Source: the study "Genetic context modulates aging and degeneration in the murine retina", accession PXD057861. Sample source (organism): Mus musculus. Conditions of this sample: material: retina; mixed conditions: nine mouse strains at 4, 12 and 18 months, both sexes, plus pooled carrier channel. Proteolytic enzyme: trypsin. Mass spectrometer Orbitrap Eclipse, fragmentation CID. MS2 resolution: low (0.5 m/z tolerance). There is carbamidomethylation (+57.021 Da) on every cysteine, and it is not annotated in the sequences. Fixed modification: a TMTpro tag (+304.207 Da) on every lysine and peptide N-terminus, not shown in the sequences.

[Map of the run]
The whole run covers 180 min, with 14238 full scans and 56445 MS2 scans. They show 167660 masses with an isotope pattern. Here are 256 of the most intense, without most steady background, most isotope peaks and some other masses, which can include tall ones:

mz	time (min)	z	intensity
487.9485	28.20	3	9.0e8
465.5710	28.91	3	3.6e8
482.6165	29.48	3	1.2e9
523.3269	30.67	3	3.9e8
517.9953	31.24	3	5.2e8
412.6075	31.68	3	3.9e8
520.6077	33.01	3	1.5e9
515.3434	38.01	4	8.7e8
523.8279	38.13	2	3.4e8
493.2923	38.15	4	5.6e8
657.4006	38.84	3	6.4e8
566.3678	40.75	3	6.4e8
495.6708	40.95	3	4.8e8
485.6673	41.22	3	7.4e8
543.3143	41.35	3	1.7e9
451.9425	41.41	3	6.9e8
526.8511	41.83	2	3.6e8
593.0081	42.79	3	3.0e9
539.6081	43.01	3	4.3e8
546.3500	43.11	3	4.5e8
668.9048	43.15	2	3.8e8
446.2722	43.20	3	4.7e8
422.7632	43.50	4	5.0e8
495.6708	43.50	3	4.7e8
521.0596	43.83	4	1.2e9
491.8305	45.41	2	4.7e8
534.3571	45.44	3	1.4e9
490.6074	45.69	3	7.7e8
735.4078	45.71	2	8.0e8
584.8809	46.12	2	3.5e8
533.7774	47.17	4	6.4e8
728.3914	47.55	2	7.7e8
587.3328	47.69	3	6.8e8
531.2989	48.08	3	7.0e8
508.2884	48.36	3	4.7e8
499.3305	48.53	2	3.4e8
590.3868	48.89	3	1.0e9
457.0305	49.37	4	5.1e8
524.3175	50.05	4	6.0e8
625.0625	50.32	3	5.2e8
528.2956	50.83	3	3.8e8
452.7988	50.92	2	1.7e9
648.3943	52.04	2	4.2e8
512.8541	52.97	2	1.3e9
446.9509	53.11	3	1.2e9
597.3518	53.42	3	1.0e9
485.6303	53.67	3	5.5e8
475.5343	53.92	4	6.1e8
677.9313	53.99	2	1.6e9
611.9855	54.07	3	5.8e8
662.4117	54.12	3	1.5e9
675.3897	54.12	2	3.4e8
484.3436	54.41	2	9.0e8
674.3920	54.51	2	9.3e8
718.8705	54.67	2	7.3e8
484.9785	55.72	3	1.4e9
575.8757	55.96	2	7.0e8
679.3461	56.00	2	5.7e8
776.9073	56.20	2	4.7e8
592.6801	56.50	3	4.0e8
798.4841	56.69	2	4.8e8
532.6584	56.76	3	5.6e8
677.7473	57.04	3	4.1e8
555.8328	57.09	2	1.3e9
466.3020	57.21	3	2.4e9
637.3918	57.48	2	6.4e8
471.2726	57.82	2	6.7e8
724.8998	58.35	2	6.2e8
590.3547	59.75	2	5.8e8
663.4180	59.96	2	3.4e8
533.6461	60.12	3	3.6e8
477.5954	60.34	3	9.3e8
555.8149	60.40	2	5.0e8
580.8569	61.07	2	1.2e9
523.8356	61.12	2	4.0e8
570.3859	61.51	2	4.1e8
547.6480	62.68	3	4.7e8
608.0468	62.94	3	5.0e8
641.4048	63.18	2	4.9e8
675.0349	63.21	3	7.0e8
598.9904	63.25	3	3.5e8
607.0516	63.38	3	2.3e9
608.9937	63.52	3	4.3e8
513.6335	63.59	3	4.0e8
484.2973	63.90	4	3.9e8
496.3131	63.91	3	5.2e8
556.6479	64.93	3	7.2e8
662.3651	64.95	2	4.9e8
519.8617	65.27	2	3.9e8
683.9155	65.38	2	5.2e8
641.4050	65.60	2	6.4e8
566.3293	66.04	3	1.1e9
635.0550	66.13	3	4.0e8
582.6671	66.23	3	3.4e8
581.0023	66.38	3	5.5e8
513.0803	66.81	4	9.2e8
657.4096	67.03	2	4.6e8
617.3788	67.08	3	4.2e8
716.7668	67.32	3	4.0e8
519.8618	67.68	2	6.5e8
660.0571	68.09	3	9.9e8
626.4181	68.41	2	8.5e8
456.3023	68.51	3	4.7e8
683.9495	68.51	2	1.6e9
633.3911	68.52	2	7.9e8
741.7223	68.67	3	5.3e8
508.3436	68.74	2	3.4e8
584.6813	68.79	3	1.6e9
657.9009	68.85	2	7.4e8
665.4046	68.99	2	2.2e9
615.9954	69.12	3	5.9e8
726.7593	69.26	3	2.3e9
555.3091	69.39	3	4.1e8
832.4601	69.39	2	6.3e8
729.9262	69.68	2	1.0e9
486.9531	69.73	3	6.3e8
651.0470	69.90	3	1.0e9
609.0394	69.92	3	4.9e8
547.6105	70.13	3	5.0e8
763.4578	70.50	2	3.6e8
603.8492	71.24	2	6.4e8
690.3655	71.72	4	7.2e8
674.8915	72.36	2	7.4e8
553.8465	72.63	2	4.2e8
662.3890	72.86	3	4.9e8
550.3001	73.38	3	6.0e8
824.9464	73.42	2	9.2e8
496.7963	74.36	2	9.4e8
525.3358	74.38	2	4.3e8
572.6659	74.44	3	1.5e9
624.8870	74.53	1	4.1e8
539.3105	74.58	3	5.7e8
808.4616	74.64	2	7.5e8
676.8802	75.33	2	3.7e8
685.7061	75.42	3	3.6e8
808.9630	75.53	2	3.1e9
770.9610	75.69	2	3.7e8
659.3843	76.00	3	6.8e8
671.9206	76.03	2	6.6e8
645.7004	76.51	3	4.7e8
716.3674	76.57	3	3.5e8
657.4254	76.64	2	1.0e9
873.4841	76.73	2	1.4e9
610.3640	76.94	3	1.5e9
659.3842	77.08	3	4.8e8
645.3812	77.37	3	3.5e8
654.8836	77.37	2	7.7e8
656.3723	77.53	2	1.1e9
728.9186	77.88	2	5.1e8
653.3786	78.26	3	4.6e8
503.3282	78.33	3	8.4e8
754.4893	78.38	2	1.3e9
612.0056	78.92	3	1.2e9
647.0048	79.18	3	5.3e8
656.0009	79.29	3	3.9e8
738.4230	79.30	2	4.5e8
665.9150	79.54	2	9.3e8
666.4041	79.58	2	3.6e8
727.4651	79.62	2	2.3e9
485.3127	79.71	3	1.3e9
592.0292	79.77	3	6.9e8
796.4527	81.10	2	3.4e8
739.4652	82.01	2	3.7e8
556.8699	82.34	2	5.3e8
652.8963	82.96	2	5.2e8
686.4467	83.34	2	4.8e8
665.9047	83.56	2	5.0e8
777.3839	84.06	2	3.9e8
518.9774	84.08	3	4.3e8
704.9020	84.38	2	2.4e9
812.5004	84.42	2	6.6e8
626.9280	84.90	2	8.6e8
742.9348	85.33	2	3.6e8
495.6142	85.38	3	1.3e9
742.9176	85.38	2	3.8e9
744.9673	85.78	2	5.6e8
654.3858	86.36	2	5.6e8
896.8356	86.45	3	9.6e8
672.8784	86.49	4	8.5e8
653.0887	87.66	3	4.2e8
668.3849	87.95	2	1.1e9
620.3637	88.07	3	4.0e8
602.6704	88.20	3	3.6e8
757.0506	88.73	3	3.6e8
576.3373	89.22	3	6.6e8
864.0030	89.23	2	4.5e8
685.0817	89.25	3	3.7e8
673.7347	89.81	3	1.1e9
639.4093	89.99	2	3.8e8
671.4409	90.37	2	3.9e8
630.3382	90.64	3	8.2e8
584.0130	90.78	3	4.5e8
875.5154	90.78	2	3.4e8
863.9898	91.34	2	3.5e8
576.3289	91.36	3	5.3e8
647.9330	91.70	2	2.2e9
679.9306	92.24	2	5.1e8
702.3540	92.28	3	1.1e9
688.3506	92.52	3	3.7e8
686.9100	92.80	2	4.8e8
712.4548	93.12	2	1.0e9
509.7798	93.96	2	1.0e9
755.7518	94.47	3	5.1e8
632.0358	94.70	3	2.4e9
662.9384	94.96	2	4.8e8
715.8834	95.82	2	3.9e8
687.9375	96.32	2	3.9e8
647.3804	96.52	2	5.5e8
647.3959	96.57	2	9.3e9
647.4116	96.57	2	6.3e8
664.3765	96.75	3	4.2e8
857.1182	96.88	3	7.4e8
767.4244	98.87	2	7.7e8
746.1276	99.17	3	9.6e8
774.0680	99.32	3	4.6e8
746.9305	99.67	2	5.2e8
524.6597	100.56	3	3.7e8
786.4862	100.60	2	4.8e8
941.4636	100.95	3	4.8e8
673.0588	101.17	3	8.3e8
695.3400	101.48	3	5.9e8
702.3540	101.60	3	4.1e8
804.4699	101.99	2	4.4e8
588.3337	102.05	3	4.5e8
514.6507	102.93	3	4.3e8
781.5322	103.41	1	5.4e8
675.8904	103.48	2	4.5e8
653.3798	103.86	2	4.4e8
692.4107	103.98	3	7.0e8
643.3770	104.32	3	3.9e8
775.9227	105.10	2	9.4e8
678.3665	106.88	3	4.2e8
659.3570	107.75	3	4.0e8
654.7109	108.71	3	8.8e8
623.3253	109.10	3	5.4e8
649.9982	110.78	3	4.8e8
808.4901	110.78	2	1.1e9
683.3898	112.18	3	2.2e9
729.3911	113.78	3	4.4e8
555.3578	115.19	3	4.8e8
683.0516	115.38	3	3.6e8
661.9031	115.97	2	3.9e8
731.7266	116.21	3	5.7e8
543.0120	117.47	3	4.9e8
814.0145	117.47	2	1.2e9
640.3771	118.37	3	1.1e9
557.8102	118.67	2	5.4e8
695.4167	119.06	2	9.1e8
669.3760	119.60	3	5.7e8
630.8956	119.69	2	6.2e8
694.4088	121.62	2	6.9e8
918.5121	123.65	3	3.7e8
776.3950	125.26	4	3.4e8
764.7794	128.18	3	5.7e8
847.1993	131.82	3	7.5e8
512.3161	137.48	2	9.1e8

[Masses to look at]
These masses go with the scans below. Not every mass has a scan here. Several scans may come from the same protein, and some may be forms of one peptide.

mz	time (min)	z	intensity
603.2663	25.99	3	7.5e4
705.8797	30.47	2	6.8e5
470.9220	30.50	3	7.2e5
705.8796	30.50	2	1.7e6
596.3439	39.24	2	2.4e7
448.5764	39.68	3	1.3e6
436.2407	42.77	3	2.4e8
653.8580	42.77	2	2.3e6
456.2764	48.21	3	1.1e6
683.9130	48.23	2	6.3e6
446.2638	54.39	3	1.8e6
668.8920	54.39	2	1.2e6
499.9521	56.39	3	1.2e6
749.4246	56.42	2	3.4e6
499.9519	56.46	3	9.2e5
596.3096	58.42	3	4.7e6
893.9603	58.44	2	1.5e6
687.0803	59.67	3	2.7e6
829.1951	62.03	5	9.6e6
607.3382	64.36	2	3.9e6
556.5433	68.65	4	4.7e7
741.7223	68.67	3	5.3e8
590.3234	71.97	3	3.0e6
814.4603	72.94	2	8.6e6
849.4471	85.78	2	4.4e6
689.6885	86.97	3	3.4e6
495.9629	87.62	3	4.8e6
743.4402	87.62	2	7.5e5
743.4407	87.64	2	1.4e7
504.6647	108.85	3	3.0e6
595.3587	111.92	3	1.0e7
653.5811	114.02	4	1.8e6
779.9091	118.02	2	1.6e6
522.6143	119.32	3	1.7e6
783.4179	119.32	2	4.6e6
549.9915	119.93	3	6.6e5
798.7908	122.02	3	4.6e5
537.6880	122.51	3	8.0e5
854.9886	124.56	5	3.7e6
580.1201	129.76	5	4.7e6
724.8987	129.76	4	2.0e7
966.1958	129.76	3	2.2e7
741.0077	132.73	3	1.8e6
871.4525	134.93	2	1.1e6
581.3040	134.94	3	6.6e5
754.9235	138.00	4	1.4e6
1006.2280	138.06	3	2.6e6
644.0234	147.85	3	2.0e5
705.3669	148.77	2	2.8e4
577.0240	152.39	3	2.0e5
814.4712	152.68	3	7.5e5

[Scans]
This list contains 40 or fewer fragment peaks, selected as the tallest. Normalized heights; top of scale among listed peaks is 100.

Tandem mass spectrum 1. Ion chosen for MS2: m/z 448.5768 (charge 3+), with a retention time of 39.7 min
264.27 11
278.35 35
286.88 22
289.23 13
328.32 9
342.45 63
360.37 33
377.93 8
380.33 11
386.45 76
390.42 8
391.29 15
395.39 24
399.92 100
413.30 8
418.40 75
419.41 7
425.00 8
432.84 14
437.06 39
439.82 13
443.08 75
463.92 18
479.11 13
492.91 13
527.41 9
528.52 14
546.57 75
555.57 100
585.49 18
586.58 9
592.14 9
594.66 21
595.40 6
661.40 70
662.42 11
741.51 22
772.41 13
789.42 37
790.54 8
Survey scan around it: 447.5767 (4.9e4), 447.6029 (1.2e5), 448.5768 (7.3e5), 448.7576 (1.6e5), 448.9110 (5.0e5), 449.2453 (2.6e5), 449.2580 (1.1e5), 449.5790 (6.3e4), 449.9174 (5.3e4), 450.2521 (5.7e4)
Fragment ions: 289.23: y2 +NR, 360.37: y3 +A, 546.57: y4 +W, 661.40: y5 +D, 789.42: y6 +Q, 395.39: y6^2, 463.92: y7^2 +H, 418.40: b1 +I, 555.57: b2 +H, 278.35: b2^2, 399.92: b4^2 +QD, 492.91: b5^2 +W, 528.52: b6^2 +A, 585.49: b7^2 +N, 390.42: a1, 527.41: a2, 342.45: b3^2 or y3-H2O, 419.41: b1 iso1, 662.42: y5 iso1, 790.54: y6 iso1
Candidates:
1) IHQDWANR [99%]
Source protein: Protein BRICK1 (Brk1, Q91VR8)

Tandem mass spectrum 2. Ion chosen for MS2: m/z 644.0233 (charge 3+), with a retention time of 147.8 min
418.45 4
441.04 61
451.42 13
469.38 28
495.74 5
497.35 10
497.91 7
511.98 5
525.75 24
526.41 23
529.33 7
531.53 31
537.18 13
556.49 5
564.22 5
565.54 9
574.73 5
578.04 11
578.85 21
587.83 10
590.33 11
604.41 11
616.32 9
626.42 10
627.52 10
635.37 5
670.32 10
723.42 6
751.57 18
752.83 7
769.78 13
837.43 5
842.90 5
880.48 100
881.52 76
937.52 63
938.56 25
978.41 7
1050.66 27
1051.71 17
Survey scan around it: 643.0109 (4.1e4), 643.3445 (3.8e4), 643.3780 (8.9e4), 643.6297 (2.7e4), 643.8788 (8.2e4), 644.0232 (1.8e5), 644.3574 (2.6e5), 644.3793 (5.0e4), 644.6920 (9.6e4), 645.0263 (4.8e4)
Fragment ions: 670.32: y5, 880.48: y7 +PL, 441.04: y7^2, 497.35: y8^2 +L, 590.33: y10^2 +GE, 604.41: b2 +WL, 751.57: b3 +F, 937.52: b5 +GE, 469.38: b5^2, 1050.66: b6 +L, 525.75: b6^2, 769.78: b10^2, 842.90: b11^2 +F, 565.54: b7-H2O^2, 723.42: a3, 938.56: b5 iso1, 1051.71: b6 iso1
Candidates:
1) WLFGELPLNYFAR [99%]
Source protein: TBC1 domain family member 24 (Tbc1d24, Q3UUG6)

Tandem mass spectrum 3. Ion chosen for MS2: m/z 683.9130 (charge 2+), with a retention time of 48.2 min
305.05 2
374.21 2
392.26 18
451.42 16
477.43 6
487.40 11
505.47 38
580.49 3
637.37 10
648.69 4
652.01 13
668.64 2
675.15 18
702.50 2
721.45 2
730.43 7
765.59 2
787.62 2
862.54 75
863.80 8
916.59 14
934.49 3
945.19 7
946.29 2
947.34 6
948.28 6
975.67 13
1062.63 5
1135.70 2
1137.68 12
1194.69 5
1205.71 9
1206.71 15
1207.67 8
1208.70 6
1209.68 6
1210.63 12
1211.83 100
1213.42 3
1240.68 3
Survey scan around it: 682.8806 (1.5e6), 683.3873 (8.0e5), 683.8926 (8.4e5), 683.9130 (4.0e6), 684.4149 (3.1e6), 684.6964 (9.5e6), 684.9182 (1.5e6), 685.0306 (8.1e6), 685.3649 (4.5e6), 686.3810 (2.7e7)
Fragment ions: 451.42: y1 +K, 580.49: y2 +E, 637.37: y3 +G, 765.59: y4 +Q, 862.54: y5 +P, 975.67: y6 +L, 392.26: b1 +S, 505.47: b2 +L, 730.43: b4 +PQ, 787.62: b5 +G, 916.59: b6 +E, 487.40: b2-H2O, 477.43: a2, 702.50: a4, 675.15: precursor-H2O^2
Candidates:
1) SLPQGEK [99%]
Source protein: Glutamine synthetase (Glul, P15105)

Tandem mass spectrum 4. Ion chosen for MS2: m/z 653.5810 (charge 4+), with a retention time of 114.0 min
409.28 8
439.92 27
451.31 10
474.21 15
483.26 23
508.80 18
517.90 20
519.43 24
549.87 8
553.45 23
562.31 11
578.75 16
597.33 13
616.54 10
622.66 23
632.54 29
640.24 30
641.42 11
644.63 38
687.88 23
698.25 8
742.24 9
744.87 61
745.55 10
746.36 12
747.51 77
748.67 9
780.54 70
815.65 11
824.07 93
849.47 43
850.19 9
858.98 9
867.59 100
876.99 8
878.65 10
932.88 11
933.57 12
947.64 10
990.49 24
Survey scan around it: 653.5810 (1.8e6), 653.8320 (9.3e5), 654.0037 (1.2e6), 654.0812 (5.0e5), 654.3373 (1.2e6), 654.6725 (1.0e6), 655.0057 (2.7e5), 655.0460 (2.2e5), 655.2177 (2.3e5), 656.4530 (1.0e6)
Fragment ions: 409.28: y3 +PHR, 597.33: y5 +GM, 687.88: y12^2, 744.87: y13^2 +N, 780.54: y14^2 +A, 824.07: y15^2 +S, 549.87: y15^3, 867.59: y16^2 +S, 932.88: y17^2 +M, 622.66: y17^3, 990.49: y18^2 +D, 519.43: b2 +TI, 632.54: b3 +I, 747.51: b4 +D, 878.65: b5 +M, 947.64: b6-H2O, 876.99: b14-H2O^2, 748.67: b4 iso1
Candidates:
1) TIIDMSSANGVDYVIMGMPHR [99%]
Source protein: 2-oxoglutarate dehydrogenase complex component E1 (Ogdh, Q60597)

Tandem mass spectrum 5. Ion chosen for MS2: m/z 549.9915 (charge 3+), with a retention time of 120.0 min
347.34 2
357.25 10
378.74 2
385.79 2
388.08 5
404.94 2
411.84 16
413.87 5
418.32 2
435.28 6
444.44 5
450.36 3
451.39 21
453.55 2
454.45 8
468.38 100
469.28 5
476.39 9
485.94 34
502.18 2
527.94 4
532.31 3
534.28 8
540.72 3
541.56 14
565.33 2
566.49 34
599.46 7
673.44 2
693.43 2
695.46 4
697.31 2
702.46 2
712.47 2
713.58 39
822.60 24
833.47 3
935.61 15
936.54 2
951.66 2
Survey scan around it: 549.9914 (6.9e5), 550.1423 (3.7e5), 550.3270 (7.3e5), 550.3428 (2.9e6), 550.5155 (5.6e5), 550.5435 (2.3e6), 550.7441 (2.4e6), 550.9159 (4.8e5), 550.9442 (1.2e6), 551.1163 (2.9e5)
Fragment ions: 451.39: y1 +K, 566.49: y2 +D, 713.58: y3 +F, 357.25: y3^2, 413.87: y4^2 +I, 565.33: b2 +IF, 693.43: b3 +Q, 822.60: b4 +E, 411.84: b4^2, 935.61: b5 +I, 468.38: b5^2, 599.46: b7^2 +FD, 695.46: y3-H2O, 936.54: b5 iso1
Candidates:
1) IFQEIFDK [99%]
Source protein: Isocitrate dehydrogenase [NADP], mitochondrial (Idh2, P54071)

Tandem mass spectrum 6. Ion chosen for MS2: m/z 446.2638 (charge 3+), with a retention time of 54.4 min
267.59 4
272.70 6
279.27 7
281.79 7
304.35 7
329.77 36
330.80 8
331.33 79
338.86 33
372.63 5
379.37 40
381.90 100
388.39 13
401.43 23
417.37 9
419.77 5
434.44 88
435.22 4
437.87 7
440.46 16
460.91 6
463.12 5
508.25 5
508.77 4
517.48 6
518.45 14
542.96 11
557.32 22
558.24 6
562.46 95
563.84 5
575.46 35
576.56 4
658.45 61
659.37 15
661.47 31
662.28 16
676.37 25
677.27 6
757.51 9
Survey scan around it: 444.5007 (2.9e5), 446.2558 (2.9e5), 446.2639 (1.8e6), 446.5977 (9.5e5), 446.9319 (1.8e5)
Fragment ions: 304.35: y2 +ER, 417.37: y3 +L, 518.45: y4 +T, 575.46: y5 +G, 676.37: y6 +T, 338.86: y6^2, 388.39: y7^2 +V, 437.87: y8^2 +V, 562.46: b3 +GTV, 661.47: b4 +V, 381.90: b5^2 +T, 460.91: b7^2 +GT, 517.48: b8^2 +L, 757.51: y7-H2O, 401.43: b6-H2O^2, 440.46: precursor-H2O^3, 576.56: y5 iso1, 662.28: b4 iso1, 677.27: y6 iso1
Candidates:
1) GTVVTGTLER [99%]
Source protein: Elongation factor Tu, mitochondrial (Tufm, Q8BFR5)

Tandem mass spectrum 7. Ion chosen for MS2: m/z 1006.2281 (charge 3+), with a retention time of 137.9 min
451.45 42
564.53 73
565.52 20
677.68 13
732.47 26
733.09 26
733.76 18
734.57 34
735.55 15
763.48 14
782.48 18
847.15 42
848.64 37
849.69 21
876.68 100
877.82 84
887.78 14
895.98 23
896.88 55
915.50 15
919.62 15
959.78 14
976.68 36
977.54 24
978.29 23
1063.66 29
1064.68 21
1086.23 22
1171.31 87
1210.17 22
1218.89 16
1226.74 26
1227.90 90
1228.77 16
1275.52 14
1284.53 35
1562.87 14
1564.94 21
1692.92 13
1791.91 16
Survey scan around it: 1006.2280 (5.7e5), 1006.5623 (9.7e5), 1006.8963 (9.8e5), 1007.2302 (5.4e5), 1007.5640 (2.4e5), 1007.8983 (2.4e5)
Fragment ions: 451.45: y1 +K, 564.53: y2 +L, 677.68: y3 +I, 734.57: y4 +G, 848.64: y5 +N, 919.62: y6 +A, 976.68: y7 +G, 1063.66: y8 +S, 1226.74: y9 +Y, 763.48: b4, 876.68: b5 +L, 732.47: b11^2, 1562.87: b12 +V, 895.98: b14^2 +EV, 565.52: y2 iso1, 849.69: y5 iso1, 977.54: y7 iso1, 1064.68: y8 iso1
Candidates:
1) IITMLPSSMNAVEVYSGANGILK [99%]
Source protein: 3-hydroxyisobutyrate dehydrogenase, mitochondrial (Hibadh, Q99L13)

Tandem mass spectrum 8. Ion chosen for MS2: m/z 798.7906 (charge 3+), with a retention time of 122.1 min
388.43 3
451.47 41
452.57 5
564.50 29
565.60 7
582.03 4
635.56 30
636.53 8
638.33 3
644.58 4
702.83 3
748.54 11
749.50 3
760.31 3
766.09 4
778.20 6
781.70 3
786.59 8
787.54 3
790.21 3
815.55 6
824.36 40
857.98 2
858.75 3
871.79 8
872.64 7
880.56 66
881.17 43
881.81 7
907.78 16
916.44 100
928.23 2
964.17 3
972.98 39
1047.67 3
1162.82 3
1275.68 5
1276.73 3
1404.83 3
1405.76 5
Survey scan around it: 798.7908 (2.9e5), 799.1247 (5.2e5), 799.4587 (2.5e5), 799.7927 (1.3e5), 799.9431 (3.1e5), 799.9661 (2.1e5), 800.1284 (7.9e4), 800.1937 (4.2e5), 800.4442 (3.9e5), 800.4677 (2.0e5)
Fragment ions: 451.47: y1 +K, 564.50: y2 +L, 635.56: y3 +A, 748.54: y4 +L, 644.58: b3 +LLL, 1047.67: b6 +DCQ, 1162.82: b7 +D, 582.03: b7^2, 1275.68: b8 +I, 1404.83: b9 +E, 824.36: b11^2 +NQ, 880.56: b12^2 +L, 916.44: b13^2 +A, 972.98: b14^2 +L, 858.75: y5-H2O, 452.57: y1 iso1, 565.60: y2 iso1, 636.53: y3 iso1, 749.50: y4 iso1, 1276.73: b8 iso1
Candidates:
1) LLLDCQDIENQLALK [99%]
Source protein: Nesprin-2 (Syne2, Q6ZWQ0)

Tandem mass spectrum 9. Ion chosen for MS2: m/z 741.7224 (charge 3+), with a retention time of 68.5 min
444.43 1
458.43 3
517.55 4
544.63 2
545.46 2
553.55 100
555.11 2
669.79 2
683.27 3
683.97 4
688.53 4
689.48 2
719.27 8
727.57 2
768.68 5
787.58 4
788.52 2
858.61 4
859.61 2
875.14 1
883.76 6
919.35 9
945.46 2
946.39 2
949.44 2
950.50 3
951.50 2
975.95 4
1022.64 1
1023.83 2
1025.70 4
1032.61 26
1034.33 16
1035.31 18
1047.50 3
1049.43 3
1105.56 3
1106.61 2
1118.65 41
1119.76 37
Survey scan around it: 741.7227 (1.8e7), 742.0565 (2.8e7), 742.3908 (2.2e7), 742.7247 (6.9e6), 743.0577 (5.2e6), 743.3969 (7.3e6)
Fragment ions: 458.43: y4, 787.58: y7 +VTE, 858.61: y8 +A, 1118.65: y10 +PY, 1105.56: b7, 553.55: b7^2, 719.27: b10^2 +PYA, 768.68: b11^2 +V, 883.76: b13^2 +TE, 919.35: b14^2 +A, 788.52: y7 iso1, 859.61: y8 iso1, 1106.61: b7 iso1, 1119.76: y10 iso1
Candidates:
1) RPSANCDPYAVTEAIVR [90%]
Source protein: Glutamine synthetase (Glul, P15105)

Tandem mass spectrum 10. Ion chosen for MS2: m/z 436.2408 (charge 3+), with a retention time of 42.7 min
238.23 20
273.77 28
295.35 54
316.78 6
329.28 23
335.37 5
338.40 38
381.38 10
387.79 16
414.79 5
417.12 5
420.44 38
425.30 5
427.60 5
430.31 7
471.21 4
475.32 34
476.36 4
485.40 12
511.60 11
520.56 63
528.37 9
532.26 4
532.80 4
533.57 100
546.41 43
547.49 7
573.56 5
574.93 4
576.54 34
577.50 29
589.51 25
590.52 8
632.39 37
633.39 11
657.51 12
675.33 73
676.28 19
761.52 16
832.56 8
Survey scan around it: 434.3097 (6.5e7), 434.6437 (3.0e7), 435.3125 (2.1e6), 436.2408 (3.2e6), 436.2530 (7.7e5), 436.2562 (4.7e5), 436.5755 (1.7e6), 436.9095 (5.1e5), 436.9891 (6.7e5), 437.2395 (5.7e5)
Fragment ions: 475.32: y3 +HYR, 238.23: y3^2, 546.41: y4 +A, 273.77: y4^2, 675.33: y5 +E, 387.79: y6^2 +V, 420.44: b1 +D, 533.57: b2 +I, 632.39: b3 +V, 761.52: b4 +E, 381.38: b4^2, 832.56: b5 +A, 417.12: b5^2, 485.40: b6^2 +H, 329.28: y5-H2O^2, 338.40: y2 or y5^2, 476.36: y3 iso1, 547.49: y4 iso1, 633.39: b3 iso1, 676.28: y5 iso1
Candidates:
1) DIVEAHYR [99%]
Source protein: Glutamine synthetase (Glul, P15105)

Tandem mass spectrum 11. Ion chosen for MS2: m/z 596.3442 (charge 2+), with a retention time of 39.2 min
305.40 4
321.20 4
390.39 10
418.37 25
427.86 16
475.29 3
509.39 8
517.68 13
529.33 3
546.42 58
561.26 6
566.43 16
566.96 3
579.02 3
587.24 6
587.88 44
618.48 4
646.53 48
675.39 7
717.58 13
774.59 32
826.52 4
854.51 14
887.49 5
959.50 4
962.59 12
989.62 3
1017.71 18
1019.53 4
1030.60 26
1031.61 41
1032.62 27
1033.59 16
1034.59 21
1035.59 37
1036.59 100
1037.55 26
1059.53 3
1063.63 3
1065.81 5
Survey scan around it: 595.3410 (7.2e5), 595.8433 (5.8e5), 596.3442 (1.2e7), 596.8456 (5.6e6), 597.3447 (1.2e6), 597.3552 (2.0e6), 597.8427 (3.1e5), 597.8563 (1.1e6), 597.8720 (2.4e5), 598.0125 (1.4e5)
Relative to scan 10, this peptide measures about 115.03 Da lighter. The peaks in common include scan 10's y3, y4 and y5. Moved by the same mass, divided by the ion's charge: that scan's b2 to 418.37 (b1 here), b3 to 517.68 (b2 here), b4 to 646.53 (b3 here), b5 to 717.58 (b4 here), b6^2 to 427.86 (b5^2 here).
Fragment ions: 475.29: y3 +HYR, 546.42: y4 +A, 675.39: y5 +E, 774.59: y6 +V, 418.37: b1 +I, 517.68: b2 +V, 646.53: b3 +E, 717.58: b4 +A, 854.51: b5 +H, 427.86: b5^2, 1017.71: b6 +Y, 509.39: b6^2, 321.20: y2-NH3, 529.33: y4-NH3, 390.39: a1, 618.48: a3, 989.62: a6
Candidates:
1) IVEAHYR [99%]
Source protein: Glutamine synthetase (Glul, P15105)

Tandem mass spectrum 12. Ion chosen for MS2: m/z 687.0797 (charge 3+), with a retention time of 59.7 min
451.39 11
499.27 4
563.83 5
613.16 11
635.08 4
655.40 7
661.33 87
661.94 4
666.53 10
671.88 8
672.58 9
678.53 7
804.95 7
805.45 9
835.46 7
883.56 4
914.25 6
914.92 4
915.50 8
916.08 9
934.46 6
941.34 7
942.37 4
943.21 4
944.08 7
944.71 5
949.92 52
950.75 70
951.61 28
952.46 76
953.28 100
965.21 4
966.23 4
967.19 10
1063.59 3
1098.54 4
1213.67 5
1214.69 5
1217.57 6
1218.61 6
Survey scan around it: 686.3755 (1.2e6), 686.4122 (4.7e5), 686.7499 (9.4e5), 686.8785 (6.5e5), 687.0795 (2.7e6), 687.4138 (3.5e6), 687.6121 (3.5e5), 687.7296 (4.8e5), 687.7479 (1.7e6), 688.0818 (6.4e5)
Fragment ions: none made
Candidates: unknown

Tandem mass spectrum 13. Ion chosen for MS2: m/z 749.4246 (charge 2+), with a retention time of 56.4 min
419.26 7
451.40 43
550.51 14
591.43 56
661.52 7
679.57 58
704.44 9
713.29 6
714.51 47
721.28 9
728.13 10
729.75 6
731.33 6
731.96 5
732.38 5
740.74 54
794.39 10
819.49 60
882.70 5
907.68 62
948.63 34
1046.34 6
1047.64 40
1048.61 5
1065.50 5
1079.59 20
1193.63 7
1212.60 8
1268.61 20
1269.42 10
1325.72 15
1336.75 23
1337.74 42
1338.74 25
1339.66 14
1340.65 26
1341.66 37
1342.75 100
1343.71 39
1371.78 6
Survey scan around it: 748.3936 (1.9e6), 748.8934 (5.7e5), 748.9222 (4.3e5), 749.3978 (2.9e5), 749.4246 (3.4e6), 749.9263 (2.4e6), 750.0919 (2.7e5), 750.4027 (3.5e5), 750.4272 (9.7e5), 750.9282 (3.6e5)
Fragment ions: 451.40: y1 +K, 550.51: y2 +V, 679.57: y3 +E, 794.39: y4 +D, 907.68: y5 +L, 1079.59: y7 +GD, 419.26: b1 +N, 591.43: b3 +GD, 704.44: b4 +L, 819.49: b5 +D, 948.63: b6 +E, 1047.64: b7 +V, 661.52: y3-H2O, 740.74: precursor-H2O^2, 1048.61: b7 iso1
Candidates:
1) NGDLDEVK [99%]
Source protein: Myotrophin (Mtpn, P62774)

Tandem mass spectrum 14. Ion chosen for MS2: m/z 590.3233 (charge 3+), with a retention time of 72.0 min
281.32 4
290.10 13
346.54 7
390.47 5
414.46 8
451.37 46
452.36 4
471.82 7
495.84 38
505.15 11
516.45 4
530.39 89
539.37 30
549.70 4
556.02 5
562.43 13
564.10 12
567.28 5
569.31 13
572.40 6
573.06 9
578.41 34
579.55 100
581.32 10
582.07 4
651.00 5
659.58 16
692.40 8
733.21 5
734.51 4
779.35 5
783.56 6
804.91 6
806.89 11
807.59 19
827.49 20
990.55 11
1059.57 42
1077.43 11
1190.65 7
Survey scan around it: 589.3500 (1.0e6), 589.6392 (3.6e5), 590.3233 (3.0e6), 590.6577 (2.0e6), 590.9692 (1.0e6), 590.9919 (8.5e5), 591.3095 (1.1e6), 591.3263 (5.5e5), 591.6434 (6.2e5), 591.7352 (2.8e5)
Fragment ions: 451.37: y1 +K, 579.55: y2 +Q, 692.40: y3 +I, 390.47: y4^2 +S, 471.82: y5^2 +Y, 827.49: b4, 414.46: b4^2, 990.55: b5 +Y, 495.84: b5^2, 1077.43: b6 +S, 539.37: b6^2, 1190.65: b7 +I, 562.43: y2-NH3, 1059.57: b6-H2O, 530.39: b6-H2O^2, 651.00: b8-H2O^2, 452.36: y1 iso1
Candidates:
1) SCFQYSIQK [99%]
Source protein: Isocitrate dehydrogenase [NADP], mitochondrial (Idh2, P54071)

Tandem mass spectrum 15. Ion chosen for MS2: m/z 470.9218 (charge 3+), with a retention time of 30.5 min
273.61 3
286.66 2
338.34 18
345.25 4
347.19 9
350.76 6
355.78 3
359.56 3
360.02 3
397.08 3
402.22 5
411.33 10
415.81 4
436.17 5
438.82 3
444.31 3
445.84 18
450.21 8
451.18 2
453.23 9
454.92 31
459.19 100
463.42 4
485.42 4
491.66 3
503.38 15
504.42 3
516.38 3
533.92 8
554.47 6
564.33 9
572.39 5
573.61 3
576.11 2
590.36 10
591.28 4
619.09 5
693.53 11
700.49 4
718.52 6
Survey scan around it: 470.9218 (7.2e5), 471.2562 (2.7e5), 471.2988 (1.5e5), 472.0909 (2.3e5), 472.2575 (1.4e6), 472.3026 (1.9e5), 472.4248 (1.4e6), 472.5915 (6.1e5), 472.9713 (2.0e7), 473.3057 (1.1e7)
Fragment ions: 345.25: y3 +GIR, 503.38: y5 +GT, 590.36: y6 +S, 718.52: y7 +Q, 463.42: b2 +SA, 564.33: b3 +T, 693.53: b4 +E, 347.19: b4^2, 411.33: b5^2 +Q, 454.92: b6^2 +S, 445.84: b6-H2O^2, 504.42: y5 iso1, 591.28: y6 iso1
Candidates:
1) SATEQSGTGIR [99%]
Source protein: Apoptosis-inducing factor 1, mitochondrial (Aifm1, Q9Z0X1)

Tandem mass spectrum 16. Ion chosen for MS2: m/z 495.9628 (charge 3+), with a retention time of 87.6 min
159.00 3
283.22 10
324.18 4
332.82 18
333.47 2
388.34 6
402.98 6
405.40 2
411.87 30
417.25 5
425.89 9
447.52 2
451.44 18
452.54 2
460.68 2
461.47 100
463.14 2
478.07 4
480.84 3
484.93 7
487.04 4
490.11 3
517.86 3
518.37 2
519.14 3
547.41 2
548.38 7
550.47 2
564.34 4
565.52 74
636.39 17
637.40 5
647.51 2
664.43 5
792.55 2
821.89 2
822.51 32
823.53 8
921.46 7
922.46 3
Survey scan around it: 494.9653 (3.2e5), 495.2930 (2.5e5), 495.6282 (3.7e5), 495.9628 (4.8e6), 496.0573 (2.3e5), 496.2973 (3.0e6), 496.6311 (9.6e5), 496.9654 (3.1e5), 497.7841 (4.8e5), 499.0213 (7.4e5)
Fragment ions: 451.44: y1 +K, 565.52: y2 +N, 283.22: y2^2, 664.43: y3 +V, 332.82: y3^2, 425.89: y4^2 +W, 636.39: b3 +SLM, 822.51: b4 +W, 411.87: b4^2, 921.46: b5 +V, 461.47: b5^2, 547.41: y2-H2O, 490.11: precursor-H2O^3, 159.00: W immonium, 452.54: y1 iso1, 637.40: b3 iso1, 823.53: b4 iso1, 922.46: b5 iso1
Candidates:
1) SLMWVNK [99%]
Source protein: CB1 cannabinoid receptor-interacting protein 1 (Cnrip1, Q5M8N0)

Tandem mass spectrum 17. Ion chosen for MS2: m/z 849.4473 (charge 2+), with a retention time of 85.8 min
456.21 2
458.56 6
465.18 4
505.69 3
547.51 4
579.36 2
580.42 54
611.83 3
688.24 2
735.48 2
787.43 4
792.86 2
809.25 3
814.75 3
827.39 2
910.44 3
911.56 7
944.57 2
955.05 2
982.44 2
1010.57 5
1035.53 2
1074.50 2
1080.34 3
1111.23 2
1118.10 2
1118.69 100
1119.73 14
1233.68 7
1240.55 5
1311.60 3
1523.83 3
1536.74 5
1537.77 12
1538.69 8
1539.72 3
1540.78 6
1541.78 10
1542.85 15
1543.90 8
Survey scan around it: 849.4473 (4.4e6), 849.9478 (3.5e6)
Relative to scan 9, the neutral mass is about 525.27 Da lighter. The peaks in common include scan 9's y4, y7 and y10. Moved by the same mass: scan 9's b7 to 580.42 (b2 here).
Fragment ions: 458.56: y4, 787.43: y7 +VTE, 1118.69: y10 +PYA, 1233.68: y11 +D, 465.18: b1 +C, 580.42: b2 +D, 911.56: b5 +PYA, 1010.57: b6 +V, 1240.55: b8 +TE, 1311.60: b9 +A, 1523.83: b11 +IV, 1119.73: y10 iso1
Candidates:
1) CDPYAVTEAIVR [99%]
Source protein: Glutamine synthetase (Glul, P15105)

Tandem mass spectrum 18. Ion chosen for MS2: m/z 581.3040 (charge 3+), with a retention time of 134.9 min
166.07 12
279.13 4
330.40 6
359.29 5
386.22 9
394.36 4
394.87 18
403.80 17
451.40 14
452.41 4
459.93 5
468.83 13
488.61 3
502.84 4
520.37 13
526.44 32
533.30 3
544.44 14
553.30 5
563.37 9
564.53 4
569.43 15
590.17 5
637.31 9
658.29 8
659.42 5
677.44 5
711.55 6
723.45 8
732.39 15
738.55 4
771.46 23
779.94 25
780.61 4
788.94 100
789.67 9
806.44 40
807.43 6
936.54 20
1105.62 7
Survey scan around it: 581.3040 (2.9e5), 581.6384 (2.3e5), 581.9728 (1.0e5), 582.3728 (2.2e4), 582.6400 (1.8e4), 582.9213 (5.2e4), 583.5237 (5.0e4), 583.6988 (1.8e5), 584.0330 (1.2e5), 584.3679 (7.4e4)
Fragment ions: 166.07: y1 +F, 279.13: y2 +L, 637.31: y5 +PFN, 738.55: y6 +T, 936.54: y8 +PT, 533.30: b2 +VE, 677.44: b4 +GS, 806.44: b5 +E, 403.80: b5^2, 502.84: b7^2 +PT, 1105.62: b8 +T, 553.30: b8^2, 732.39: b11^2 +PFN, 788.94: b12^2 +L, 459.93: y8-H2O^2, 544.44: b8-H2O^2, 723.45: b11-H2O^2, 779.94: b12-H2O^2, 807.43: b5 iso1
Candidates:
1) VEGSEPTTPFNLF [99%]
Source protein: Nucleolin (Ncl, P09405)

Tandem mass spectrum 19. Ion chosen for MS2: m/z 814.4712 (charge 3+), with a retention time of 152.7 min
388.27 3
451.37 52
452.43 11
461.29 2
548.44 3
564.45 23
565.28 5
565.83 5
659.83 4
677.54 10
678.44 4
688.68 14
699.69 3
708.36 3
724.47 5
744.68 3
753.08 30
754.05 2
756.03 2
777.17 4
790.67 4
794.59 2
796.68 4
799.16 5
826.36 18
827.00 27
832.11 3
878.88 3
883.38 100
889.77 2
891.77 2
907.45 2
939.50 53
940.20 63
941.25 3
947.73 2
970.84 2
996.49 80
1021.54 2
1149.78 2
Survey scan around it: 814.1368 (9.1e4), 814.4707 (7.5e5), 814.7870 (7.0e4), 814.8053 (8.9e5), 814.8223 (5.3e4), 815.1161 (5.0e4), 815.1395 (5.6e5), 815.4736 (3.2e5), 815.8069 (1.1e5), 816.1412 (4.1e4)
Fragment ions: 451.37: y1 +K, 564.45: y2 +L, 677.54: y3 +L, 790.67: y4 +L, 832.11: y11^2, 907.45: b6, 1149.78: b8 +LE, 688.68: b10^2 +IL, 753.08: b11^2 +E, 826.36: b12^2 +F, 883.38: b13^2 +L, 939.50: b14^2 +L, 996.49: b15^2 +L, 452.43: y1 iso1, 565.28: y2 iso1, 678.44: y3 iso1
Candidates:
1) AADCGQLEILEFLLLK [99%]
Source protein: Myotrophin (Mtpn, P62774)

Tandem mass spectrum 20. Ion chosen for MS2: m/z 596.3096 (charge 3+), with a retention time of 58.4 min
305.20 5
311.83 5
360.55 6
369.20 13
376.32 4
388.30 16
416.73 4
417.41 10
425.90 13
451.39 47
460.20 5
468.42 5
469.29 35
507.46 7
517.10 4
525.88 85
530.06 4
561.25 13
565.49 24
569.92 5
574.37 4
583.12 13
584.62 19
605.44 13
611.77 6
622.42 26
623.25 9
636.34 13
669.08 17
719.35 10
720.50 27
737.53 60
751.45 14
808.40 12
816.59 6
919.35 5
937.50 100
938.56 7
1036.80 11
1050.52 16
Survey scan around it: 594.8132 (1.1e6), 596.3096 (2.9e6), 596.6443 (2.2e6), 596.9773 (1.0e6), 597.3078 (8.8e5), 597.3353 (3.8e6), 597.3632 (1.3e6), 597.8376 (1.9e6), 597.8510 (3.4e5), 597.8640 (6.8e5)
Fragment ions: 451.39: y1 +K, 565.49: y2 +N, 622.42: y3 +G, 311.83: y3^2, 737.53: y4 +D, 369.20: y4^2, 425.90: y5^2 +I, 1036.80: y7 +GE, 376.32: b1 +A, 507.46: b2 +M, 636.34: b3 +E, 751.45: b4 +D, 808.40: b5 +G, 937.50: b6 +E, 469.29: b6^2, 1050.52: b7 +I, 525.88: b7^2, 611.77: b9^2 +DG, 669.08: b10^2 +N, 605.44: y3-NH3, 719.35: y4-H2O, 720.50: y4-NH3, 460.20: b6-H2O^2, 574.37: b8-H2O^2, 623.25: y3 iso1, 938.56: b6 iso1
Candidates:
1) AMEDGEIDGNK [99%]
Source protein: Nucleolin (Ncl, P09405)

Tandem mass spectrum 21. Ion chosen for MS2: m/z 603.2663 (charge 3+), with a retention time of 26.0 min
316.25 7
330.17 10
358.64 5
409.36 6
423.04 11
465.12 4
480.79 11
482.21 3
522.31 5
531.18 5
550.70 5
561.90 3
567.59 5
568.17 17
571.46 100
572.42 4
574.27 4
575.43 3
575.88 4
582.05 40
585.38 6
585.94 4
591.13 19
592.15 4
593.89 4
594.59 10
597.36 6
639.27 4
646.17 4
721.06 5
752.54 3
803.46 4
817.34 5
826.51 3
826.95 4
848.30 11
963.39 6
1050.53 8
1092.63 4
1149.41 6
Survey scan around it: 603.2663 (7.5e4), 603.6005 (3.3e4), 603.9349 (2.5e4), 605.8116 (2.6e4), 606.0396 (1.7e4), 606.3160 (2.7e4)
Fragment ions: 531.18: y4, 646.17: y5 +D, 848.30: y7 +SD, 963.39: y8 +D, 482.21: y8^2, 1149.41: y10 +GE, 465.12: b1 +C, 522.31: b2 +G, 330.17: b3^2 +H, 358.64: b4^2 +G, 423.04: b5^2 +E, 480.79: b6^2 +D, 582.05: b8^2 +SD, 639.27: b9^2 +D
Candidates:
1) CGHGEDSDDLNER [99%]
Source protein: Phosphatidylinositol-3,5-bisphosphate 3-phosphatase MTMR3 (Mtmr3, Q8K296)

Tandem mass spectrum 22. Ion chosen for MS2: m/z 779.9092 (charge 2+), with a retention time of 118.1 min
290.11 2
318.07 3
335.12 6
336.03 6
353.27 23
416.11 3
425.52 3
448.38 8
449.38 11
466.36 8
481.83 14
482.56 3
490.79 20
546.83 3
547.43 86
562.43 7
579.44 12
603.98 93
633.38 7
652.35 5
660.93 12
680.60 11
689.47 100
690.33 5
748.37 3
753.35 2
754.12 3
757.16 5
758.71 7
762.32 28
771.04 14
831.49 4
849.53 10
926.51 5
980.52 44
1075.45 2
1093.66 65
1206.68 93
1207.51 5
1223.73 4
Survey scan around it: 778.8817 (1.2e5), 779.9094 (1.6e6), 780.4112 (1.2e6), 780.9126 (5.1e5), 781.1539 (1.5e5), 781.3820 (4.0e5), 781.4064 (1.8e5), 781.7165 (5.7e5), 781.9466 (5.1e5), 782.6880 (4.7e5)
Fragment ions: 353.27: y3 +NGY, 466.36: y4 +I, 579.44: y5 +L, 926.51: y8 +ESM, 633.38: b3 +SQI, 762.32: b4 +E, 849.53: b5 +S, 980.52: b6 +M, 1093.66: b7 +L, 1206.68: b8 +I, 335.12: y3-H2O, 448.38: y4-H2O, 449.38: y4-NH3, 562.43: y5-NH3, 831.49: b5-H2O, 771.04: precursor-H2O^2, 1207.51: b8 iso1
Candidates:
1) SQIESMLINGY [99%]
Source protein: T-complex protein 1 subunit alpha (Tcp1, P11983)

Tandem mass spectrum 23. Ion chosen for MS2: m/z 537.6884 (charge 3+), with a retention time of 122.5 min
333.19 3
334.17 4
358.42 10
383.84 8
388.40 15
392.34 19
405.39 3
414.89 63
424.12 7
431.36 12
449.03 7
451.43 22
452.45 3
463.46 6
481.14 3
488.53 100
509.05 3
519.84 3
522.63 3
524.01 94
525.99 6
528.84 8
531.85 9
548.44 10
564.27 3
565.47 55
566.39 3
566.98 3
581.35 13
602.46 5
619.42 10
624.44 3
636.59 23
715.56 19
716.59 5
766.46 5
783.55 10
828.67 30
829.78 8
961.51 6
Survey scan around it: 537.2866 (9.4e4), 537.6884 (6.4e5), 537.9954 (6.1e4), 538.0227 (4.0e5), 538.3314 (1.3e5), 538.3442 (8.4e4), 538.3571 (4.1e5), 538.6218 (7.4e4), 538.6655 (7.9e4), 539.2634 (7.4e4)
Fragment ions: 451.43: y1 +K, 565.47: y2 +N, 636.59: y3 +A, 783.55: y4 +F, 392.34: y4^2, 449.03: y5^2 +I, 602.46: b3 +ALL, 715.56: b4 +L, 358.42: b4^2, 828.67: b5 +I, 414.89: b5^2, 488.53: b6^2 +F, 524.01: b7^2 +A, 581.35: b8^2 +N, 548.44: y2-NH3, 619.42: y3-NH3, 531.85: precursor-H2O^3, 452.45: y1 iso1, 566.39: y2 iso1, 716.59: b4 iso1, 829.78: b5 iso1
Candidates:
1) ALLLIFANK [50%]
2) AIILIFANK [50%]
I/L variants: identical fragment masses.
Source protein: ADP-ribosylation factor 6 (Arf6, P62331) (or a close relative)

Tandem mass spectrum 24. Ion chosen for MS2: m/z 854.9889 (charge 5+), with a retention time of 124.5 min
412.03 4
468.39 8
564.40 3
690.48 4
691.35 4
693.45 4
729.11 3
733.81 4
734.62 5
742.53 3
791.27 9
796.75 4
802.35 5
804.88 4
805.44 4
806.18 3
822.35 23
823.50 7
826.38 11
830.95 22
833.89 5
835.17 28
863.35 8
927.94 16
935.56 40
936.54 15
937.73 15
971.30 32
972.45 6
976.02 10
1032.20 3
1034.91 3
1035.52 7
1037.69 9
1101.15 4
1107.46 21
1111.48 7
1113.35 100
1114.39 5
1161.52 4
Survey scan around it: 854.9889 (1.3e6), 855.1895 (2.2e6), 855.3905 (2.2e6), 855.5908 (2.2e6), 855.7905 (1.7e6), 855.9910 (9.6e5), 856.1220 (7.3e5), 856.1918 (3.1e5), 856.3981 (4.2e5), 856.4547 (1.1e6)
Fragment ions: 791.27: y13^2, 971.30: y17^2, 1034.91: y18^2 +Q, 937.73: y25^3, 1037.69: y27^3 +WN, 564.40: b2 +CV, 693.45: b3 +E, 822.35: b4 +E, 935.56: b5 +L, 468.39: b5^2, 1161.52: b7 +PE, 823.50: b4 iso1, 936.54: b5 iso1
Candidates:
1) CVEELPEWNFDGSSTFQSEGSNSDMYLHPVAMFR [90%]
Source protein: Glutamine synthetase (Glul, P15105)

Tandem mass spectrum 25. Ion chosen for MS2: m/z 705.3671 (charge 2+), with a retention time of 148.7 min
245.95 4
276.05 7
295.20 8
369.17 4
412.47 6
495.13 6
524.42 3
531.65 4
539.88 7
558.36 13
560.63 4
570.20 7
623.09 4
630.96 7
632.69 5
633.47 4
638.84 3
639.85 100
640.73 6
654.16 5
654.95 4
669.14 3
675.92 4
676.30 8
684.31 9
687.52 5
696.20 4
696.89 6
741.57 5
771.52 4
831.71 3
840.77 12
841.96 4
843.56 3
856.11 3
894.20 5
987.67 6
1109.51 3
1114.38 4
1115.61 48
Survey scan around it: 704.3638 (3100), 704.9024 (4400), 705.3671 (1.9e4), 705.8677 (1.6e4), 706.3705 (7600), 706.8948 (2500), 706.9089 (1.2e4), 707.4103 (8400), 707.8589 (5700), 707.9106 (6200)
Fragment ions: 295.20: y2 +YL, 570.20: y4 +FQ, 843.56: y7 +SSV, 741.57: b4, 840.77: b5 +V, 987.67: b6 +F, 1115.61: b7 +Q, 841.96: b5 iso1
Candidates:
1) DFSSVFQYL [99%]
Source protein: 3-hydroxyisobutyrate dehydrogenase, mitochondrial (Hibadh, Q99L13)

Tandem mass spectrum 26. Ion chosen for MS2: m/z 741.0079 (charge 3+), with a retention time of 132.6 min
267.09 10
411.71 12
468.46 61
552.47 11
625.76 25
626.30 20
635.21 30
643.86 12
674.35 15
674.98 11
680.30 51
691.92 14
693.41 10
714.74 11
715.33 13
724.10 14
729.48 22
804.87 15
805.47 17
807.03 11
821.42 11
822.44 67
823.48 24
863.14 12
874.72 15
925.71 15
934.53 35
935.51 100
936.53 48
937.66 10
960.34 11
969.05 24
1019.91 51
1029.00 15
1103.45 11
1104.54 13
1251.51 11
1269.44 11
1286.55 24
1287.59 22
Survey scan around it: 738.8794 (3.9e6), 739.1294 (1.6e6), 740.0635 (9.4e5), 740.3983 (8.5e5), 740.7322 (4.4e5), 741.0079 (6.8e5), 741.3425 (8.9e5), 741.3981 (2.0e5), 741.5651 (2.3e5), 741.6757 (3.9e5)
Relative to scan 24, the neutral mass is about 2049.91 Da lighter. Shared peaks include that scan's b3, b4, b5 and b5^2.
Fragment ions: 267.09: y2 +TF, 1286.55: y11, 693.41: b3 +CVE, 822.44: b4 +E, 935.51: b5 +L, 468.46: b5^2, 674.35: b8^2 +PEW, 804.87: b10^2 +NF, 934.53: b13^2 +DGS, 925.71: b13-H2O^2, 969.05: b14-H2O^2, 1019.91: b15-H2O^2, 823.48: b4 iso1, 936.53: b5 iso1, 1287.59: y11 iso1
Candidates:
1) CVEELPEWNFDGSSTF [90%]
Source protein: Glutamine synthetase (Glul, P15105)

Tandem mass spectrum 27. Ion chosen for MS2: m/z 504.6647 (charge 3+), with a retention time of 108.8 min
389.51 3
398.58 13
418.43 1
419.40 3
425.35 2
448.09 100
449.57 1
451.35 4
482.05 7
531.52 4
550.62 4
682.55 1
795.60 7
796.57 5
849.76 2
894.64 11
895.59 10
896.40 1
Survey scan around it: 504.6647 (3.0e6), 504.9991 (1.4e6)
Fragment ions: 451.35: y1 +K, 550.62: y2 +V, 419.40: b1 +N, 849.76: b5, 531.52: b7^2 +IV
Candidates:
1) NLGLFIVK [90%]
Source protein: CCA tRNA nucleotidyltransferase 1, mitochondrial (Trnt1, Q8K1J6)

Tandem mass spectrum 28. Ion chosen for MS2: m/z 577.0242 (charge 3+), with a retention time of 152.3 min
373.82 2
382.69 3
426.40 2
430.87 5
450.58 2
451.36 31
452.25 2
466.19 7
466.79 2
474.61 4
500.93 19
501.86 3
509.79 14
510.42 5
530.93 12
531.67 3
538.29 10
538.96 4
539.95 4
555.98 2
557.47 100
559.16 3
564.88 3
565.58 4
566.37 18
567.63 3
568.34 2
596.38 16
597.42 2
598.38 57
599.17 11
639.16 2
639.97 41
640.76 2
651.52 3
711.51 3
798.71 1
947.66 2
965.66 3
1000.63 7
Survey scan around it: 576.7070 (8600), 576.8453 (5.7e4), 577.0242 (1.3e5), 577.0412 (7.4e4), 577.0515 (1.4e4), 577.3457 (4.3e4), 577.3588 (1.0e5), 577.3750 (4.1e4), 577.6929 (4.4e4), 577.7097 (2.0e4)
Fragment ions: 451.36: y1 +K, 598.38: y2 +F, 711.51: y3 +L, 430.87: b5^2, 509.79: b7^2 +AS, 566.37: b8^2 +L, 639.97: b9^2 +F, 965.66: y6-NH3, 1000.63: b7-H2O, 500.93: b7-H2O^2, 557.47: b8-H2O^2, 452.25: y1 iso1
Candidates:
1) PMTLLASLFK [99%]
Source protein: CCA tRNA nucleotidyltransferase 1, mitochondrial (Trnt1, Q8K1J6)

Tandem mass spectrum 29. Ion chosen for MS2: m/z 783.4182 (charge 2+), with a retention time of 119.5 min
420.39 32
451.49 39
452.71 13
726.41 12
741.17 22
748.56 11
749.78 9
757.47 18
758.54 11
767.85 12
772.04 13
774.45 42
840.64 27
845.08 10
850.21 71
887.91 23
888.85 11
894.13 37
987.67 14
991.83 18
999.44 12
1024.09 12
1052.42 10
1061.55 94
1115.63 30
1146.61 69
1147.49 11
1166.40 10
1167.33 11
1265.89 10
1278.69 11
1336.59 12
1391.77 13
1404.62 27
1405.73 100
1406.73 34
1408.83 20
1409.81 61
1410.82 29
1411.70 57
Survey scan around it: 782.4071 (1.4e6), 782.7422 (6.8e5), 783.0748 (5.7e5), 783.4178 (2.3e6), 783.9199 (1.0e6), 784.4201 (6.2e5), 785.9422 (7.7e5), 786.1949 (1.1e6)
Against scan 25, this peptide measures about 156.10 Da heavier. Recurring here: that scan's b5, b6 and b7. Shifted by that mass: scan 25's y2 to 451.49 (y3 here), y4 to 726.41 (y5 here), y7 to 999.44 (y8 here).
Fragment ions: 451.49: y3 +YLR, 726.41: y5 +FQ, 999.44: y8 +SSV, 1146.61: y9 +F, 420.39: b1 +D, 840.64: b5, 987.67: b6 +F, 1115.63: b7 +Q, 1278.69: b8 +Y, 1391.77: b9 +L, 774.45: precursor-H2O^2, 1147.49: y9 iso1
Candidates:
1) DFSSVFQYLR [99%]
Source protein: 3-hydroxyisobutyrate dehydrogenase, mitochondrial (Hibadh, Q99L13)

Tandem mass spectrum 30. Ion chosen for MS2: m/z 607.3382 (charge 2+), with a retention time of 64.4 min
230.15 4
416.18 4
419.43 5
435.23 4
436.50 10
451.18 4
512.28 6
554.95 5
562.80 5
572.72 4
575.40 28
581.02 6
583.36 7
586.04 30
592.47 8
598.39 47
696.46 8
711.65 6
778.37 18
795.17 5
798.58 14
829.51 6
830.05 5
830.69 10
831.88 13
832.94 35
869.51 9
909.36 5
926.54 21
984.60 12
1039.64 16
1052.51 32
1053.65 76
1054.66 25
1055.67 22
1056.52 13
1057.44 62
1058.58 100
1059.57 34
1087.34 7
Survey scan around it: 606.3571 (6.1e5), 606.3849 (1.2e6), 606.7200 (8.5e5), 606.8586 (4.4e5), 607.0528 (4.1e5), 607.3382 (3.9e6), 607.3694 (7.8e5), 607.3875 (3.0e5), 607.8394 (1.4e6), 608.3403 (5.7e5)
Fragment ions: 416.18: y4, 778.37: y7 +FQS, 436.50: b1 +M, 583.36: b2 +F, 798.58: b4 +QS, 869.51: b5 +A, 926.54: b6 +G, 1039.64: b7 +I, 909.36: b6-NH3, 598.39: precursor-H2O^2
Candidates:
1) MFQSAGIR [99%]
Source protein: CCA tRNA nucleotidyltransferase 1, mitochondrial (Trnt1, Q8K1J6)

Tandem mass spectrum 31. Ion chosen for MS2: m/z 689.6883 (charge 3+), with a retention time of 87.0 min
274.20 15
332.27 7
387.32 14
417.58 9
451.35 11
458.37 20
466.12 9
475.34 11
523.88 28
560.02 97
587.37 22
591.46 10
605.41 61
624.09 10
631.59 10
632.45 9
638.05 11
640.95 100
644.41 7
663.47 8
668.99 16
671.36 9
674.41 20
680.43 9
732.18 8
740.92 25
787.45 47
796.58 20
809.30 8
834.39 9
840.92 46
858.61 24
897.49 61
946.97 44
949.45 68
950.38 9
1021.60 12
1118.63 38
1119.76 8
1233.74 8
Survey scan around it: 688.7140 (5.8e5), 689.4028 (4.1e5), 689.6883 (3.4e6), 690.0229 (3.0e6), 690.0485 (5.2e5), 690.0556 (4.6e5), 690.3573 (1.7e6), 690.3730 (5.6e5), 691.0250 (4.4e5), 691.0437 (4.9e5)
Compared with scan 9, the neutral mass is about 156.10 Da lighter. Shared peaks include that scan's y4, y7, y8 and y10. Shifted by that mass, divided by the ion's charge: that scan's b7 to 949.45 (b6 here), b7^2 to 475.34 (b6^2 here), b10^2 to 640.95 (b9^2 here), b14^2 to 840.92 (b13^2 here).
Fragment ions: 274.20: y2 +VR, 387.32: y3 +I, 458.37: y4 +A, 587.37: y5 +E, 787.45: y7 +VT, 858.61: y8 +A, 1021.60: y9 +Y, 1118.63: y10 +P, 560.02: y10^2, 1233.74: y11 +D, 674.41: b4, 834.39: b5 +C, 949.45: b6 +D, 475.34: b6^2, 523.88: b7^2 +P, 605.41: b8^2 +Y, 640.95: b9^2 +A, 740.92: b11^2 +VT, 840.92: b13^2 +EA, 897.49: b14^2 +I, 946.97: b15^2 +V, 671.36: y6-NH3, 796.58: b12-H2O^2, 950.38: b6 iso1, 1119.76: y10 iso1
Candidates:
1) PSANCDPYAVTEAIVR [99%]
Source protein: Glutamine synthetase (Glul, P15105)

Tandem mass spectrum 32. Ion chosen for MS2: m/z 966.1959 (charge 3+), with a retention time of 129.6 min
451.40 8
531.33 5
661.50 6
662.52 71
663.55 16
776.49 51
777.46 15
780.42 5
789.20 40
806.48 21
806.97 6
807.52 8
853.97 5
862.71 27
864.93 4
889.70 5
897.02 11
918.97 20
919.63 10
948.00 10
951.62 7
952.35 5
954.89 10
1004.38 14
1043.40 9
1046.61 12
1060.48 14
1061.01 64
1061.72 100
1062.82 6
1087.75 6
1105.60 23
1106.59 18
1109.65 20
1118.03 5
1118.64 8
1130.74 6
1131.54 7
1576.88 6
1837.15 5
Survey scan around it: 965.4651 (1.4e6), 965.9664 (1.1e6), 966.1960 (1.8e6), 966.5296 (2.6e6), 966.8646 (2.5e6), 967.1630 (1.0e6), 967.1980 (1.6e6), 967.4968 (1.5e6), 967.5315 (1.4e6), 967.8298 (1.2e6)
Relative to scan 18, this peptide measures about 1154.68 Da heavier. The peaks in common include scan 18's b5, b8 and b12^2.
Fragment ions: 451.40: y1 +K, 662.52: y3 +PN, 776.49: y4 +N, 889.70: y5 +L, 806.48: b5, 1105.60: b8 +PTT, 1576.88: b12, 789.20: b12^2, 862.71: b13^2 +F, 1837.15: b14 +I, 918.97: b14^2, 948.00: b15^2 +G, 1061.01: b17^2 +NL, 1118.03: b18^2 +N, 1087.75: b8-H2O, 1004.38: b16^2 or b7, 663.55: y3 iso1, 777.46: y4 iso1, 1106.59: b8 iso1
Candidates:
1) VEGSEPTTPFNLFIGNLNPNK [90%]
Source protein: Nucleolin (Ncl, P09405)

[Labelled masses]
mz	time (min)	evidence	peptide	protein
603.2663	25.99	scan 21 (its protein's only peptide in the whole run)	CGHGEDSDDLNER	Mtmr3 (rests on one peptide)
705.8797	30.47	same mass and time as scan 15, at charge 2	SATEQSGTGIR	Aifm1
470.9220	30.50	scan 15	SATEQSGTGIR	Aifm1
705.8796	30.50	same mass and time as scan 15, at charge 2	SATEQSGTGIR	Aifm1
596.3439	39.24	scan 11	IVEAHYR	Glul
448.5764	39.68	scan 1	IHQDWANR	Brk1
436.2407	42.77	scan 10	DIVEAHYR	Glul
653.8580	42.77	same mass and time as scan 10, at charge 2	DIVEAHYR	Glul
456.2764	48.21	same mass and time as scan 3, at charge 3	SLPQGEK	Glul
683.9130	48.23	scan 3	SLPQGEK	Glul
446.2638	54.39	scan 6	GTVVTGTLER	Tufm
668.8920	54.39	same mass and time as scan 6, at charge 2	GTVVTGTLER	Tufm
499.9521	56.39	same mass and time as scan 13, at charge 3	NGDLDEVK	Mtpn
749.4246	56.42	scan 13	NGDLDEVK	Mtpn
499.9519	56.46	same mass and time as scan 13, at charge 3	NGDLDEVK	Mtpn
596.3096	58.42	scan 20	AMEDGEIDGNK	Ncl
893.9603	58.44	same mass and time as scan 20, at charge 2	AMEDGEIDGNK	Ncl
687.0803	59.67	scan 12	unknown	-
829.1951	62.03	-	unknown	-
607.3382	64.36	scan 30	MFQSAGIR	Trnt1
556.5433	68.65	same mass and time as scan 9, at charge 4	RPSANCDPYAVTEAIVR	Glul
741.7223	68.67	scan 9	RPSANCDPYAVTEAIVR	Glul
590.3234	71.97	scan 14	SCFQYSIQK	Idh2
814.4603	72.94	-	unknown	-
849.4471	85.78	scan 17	CDPYAVTEAIVR	Glul
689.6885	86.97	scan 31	PSANCDPYAVTEAIVR	Glul
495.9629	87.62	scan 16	SLMWVNK	Cnrip1
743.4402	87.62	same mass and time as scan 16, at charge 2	SLMWVNK	Cnrip1
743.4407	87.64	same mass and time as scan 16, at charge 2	SLMWVNK	Cnrip1
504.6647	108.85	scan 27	NLGLFIVK	Trnt1
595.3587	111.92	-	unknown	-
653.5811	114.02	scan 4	TIIDMSSANGVDYVIMGMPHR	Ogdh
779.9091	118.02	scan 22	SQIESMLINGY	Tcp1
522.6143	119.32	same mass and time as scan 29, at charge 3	DFSSVFQYLR	Hibadh
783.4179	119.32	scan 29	DFSSVFQYLR	Hibadh
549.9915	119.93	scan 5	IFQEIFDK	Idh2
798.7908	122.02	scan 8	LLLDCQDIENQLALK	Syne2
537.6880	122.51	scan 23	ALLLIFANK (I or L uncertain)	Arf6 (or a close relative)
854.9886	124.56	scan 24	CVEELPEWNFDGSSTFQSEGSNSDMYLHPVAMFR	Glul
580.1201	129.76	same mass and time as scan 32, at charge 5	VEGSEPTTPFNLFIGNLNPNK	Ncl
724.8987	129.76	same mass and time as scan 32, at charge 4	VEGSEPTTPFNLFIGNLNPNK	Ncl
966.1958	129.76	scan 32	VEGSEPTTPFNLFIGNLNPNK	Ncl
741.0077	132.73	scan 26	CVEELPEWNFDGSSTF	Glul
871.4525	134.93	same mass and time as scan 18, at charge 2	VEGSEPTTPFNLF	Ncl
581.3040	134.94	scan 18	VEGSEPTTPFNLF	Ncl
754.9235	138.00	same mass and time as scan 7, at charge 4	IITMLPSSMNAVEVYSGANGILK	Hibadh
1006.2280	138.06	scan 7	IITMLPSSMNAVEVYSGANGILK	Hibadh
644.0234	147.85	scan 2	WLFGELPLNYFAR	Tbc1d24
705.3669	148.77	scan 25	DFSSVFQYL	Hibadh
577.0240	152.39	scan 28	PMTLLASLFK	Trnt1
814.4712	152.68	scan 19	AADCGQLEILEFLLLK	Mtpn

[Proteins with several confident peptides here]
- Scans 3, 9, 10, 11, 17, 24, 26 and 31: 8 peptides of Glutamine synthetase (Glul, P15105). These scans cover residues 19-25, 53-86, 174-181 and 341-357 of its 373 residues.
- Scans 5 and 14: 2 peptides of Isocitrate dehydrogenase [NADP], mitochondrial (Idh2, P54071). These scans cover residues 234-242 and 265-272 of its 452 residues.
- Scans 7, 25 and 29: 3 peptides of 3-hydroxyisobutyrate dehydrogenase, mitochondrial (Hibadh, Q99L13). These scans cover residues 98-120 and 321-330 of its 335 residues.
- Scans 13 and 19: 2 peptides of Myotrophin (Mtpn, P62774). These scans cover residues 12-19 and 42-57 of its 118 residues.
- Scans 18, 20 and 32: 3 peptides of Nucleolin (Ncl, P09405). These scans cover residues 300-320 and 626-636 of its 707 residues.
- Scans 27, 28 and 30: 3 peptides of CCA tRNA nucleotidyltransferase 1, mitochondrial (Trnt1, Q8K1J6). These scans cover residues 92-99, 292-301 and 321-328 of its 434 residues.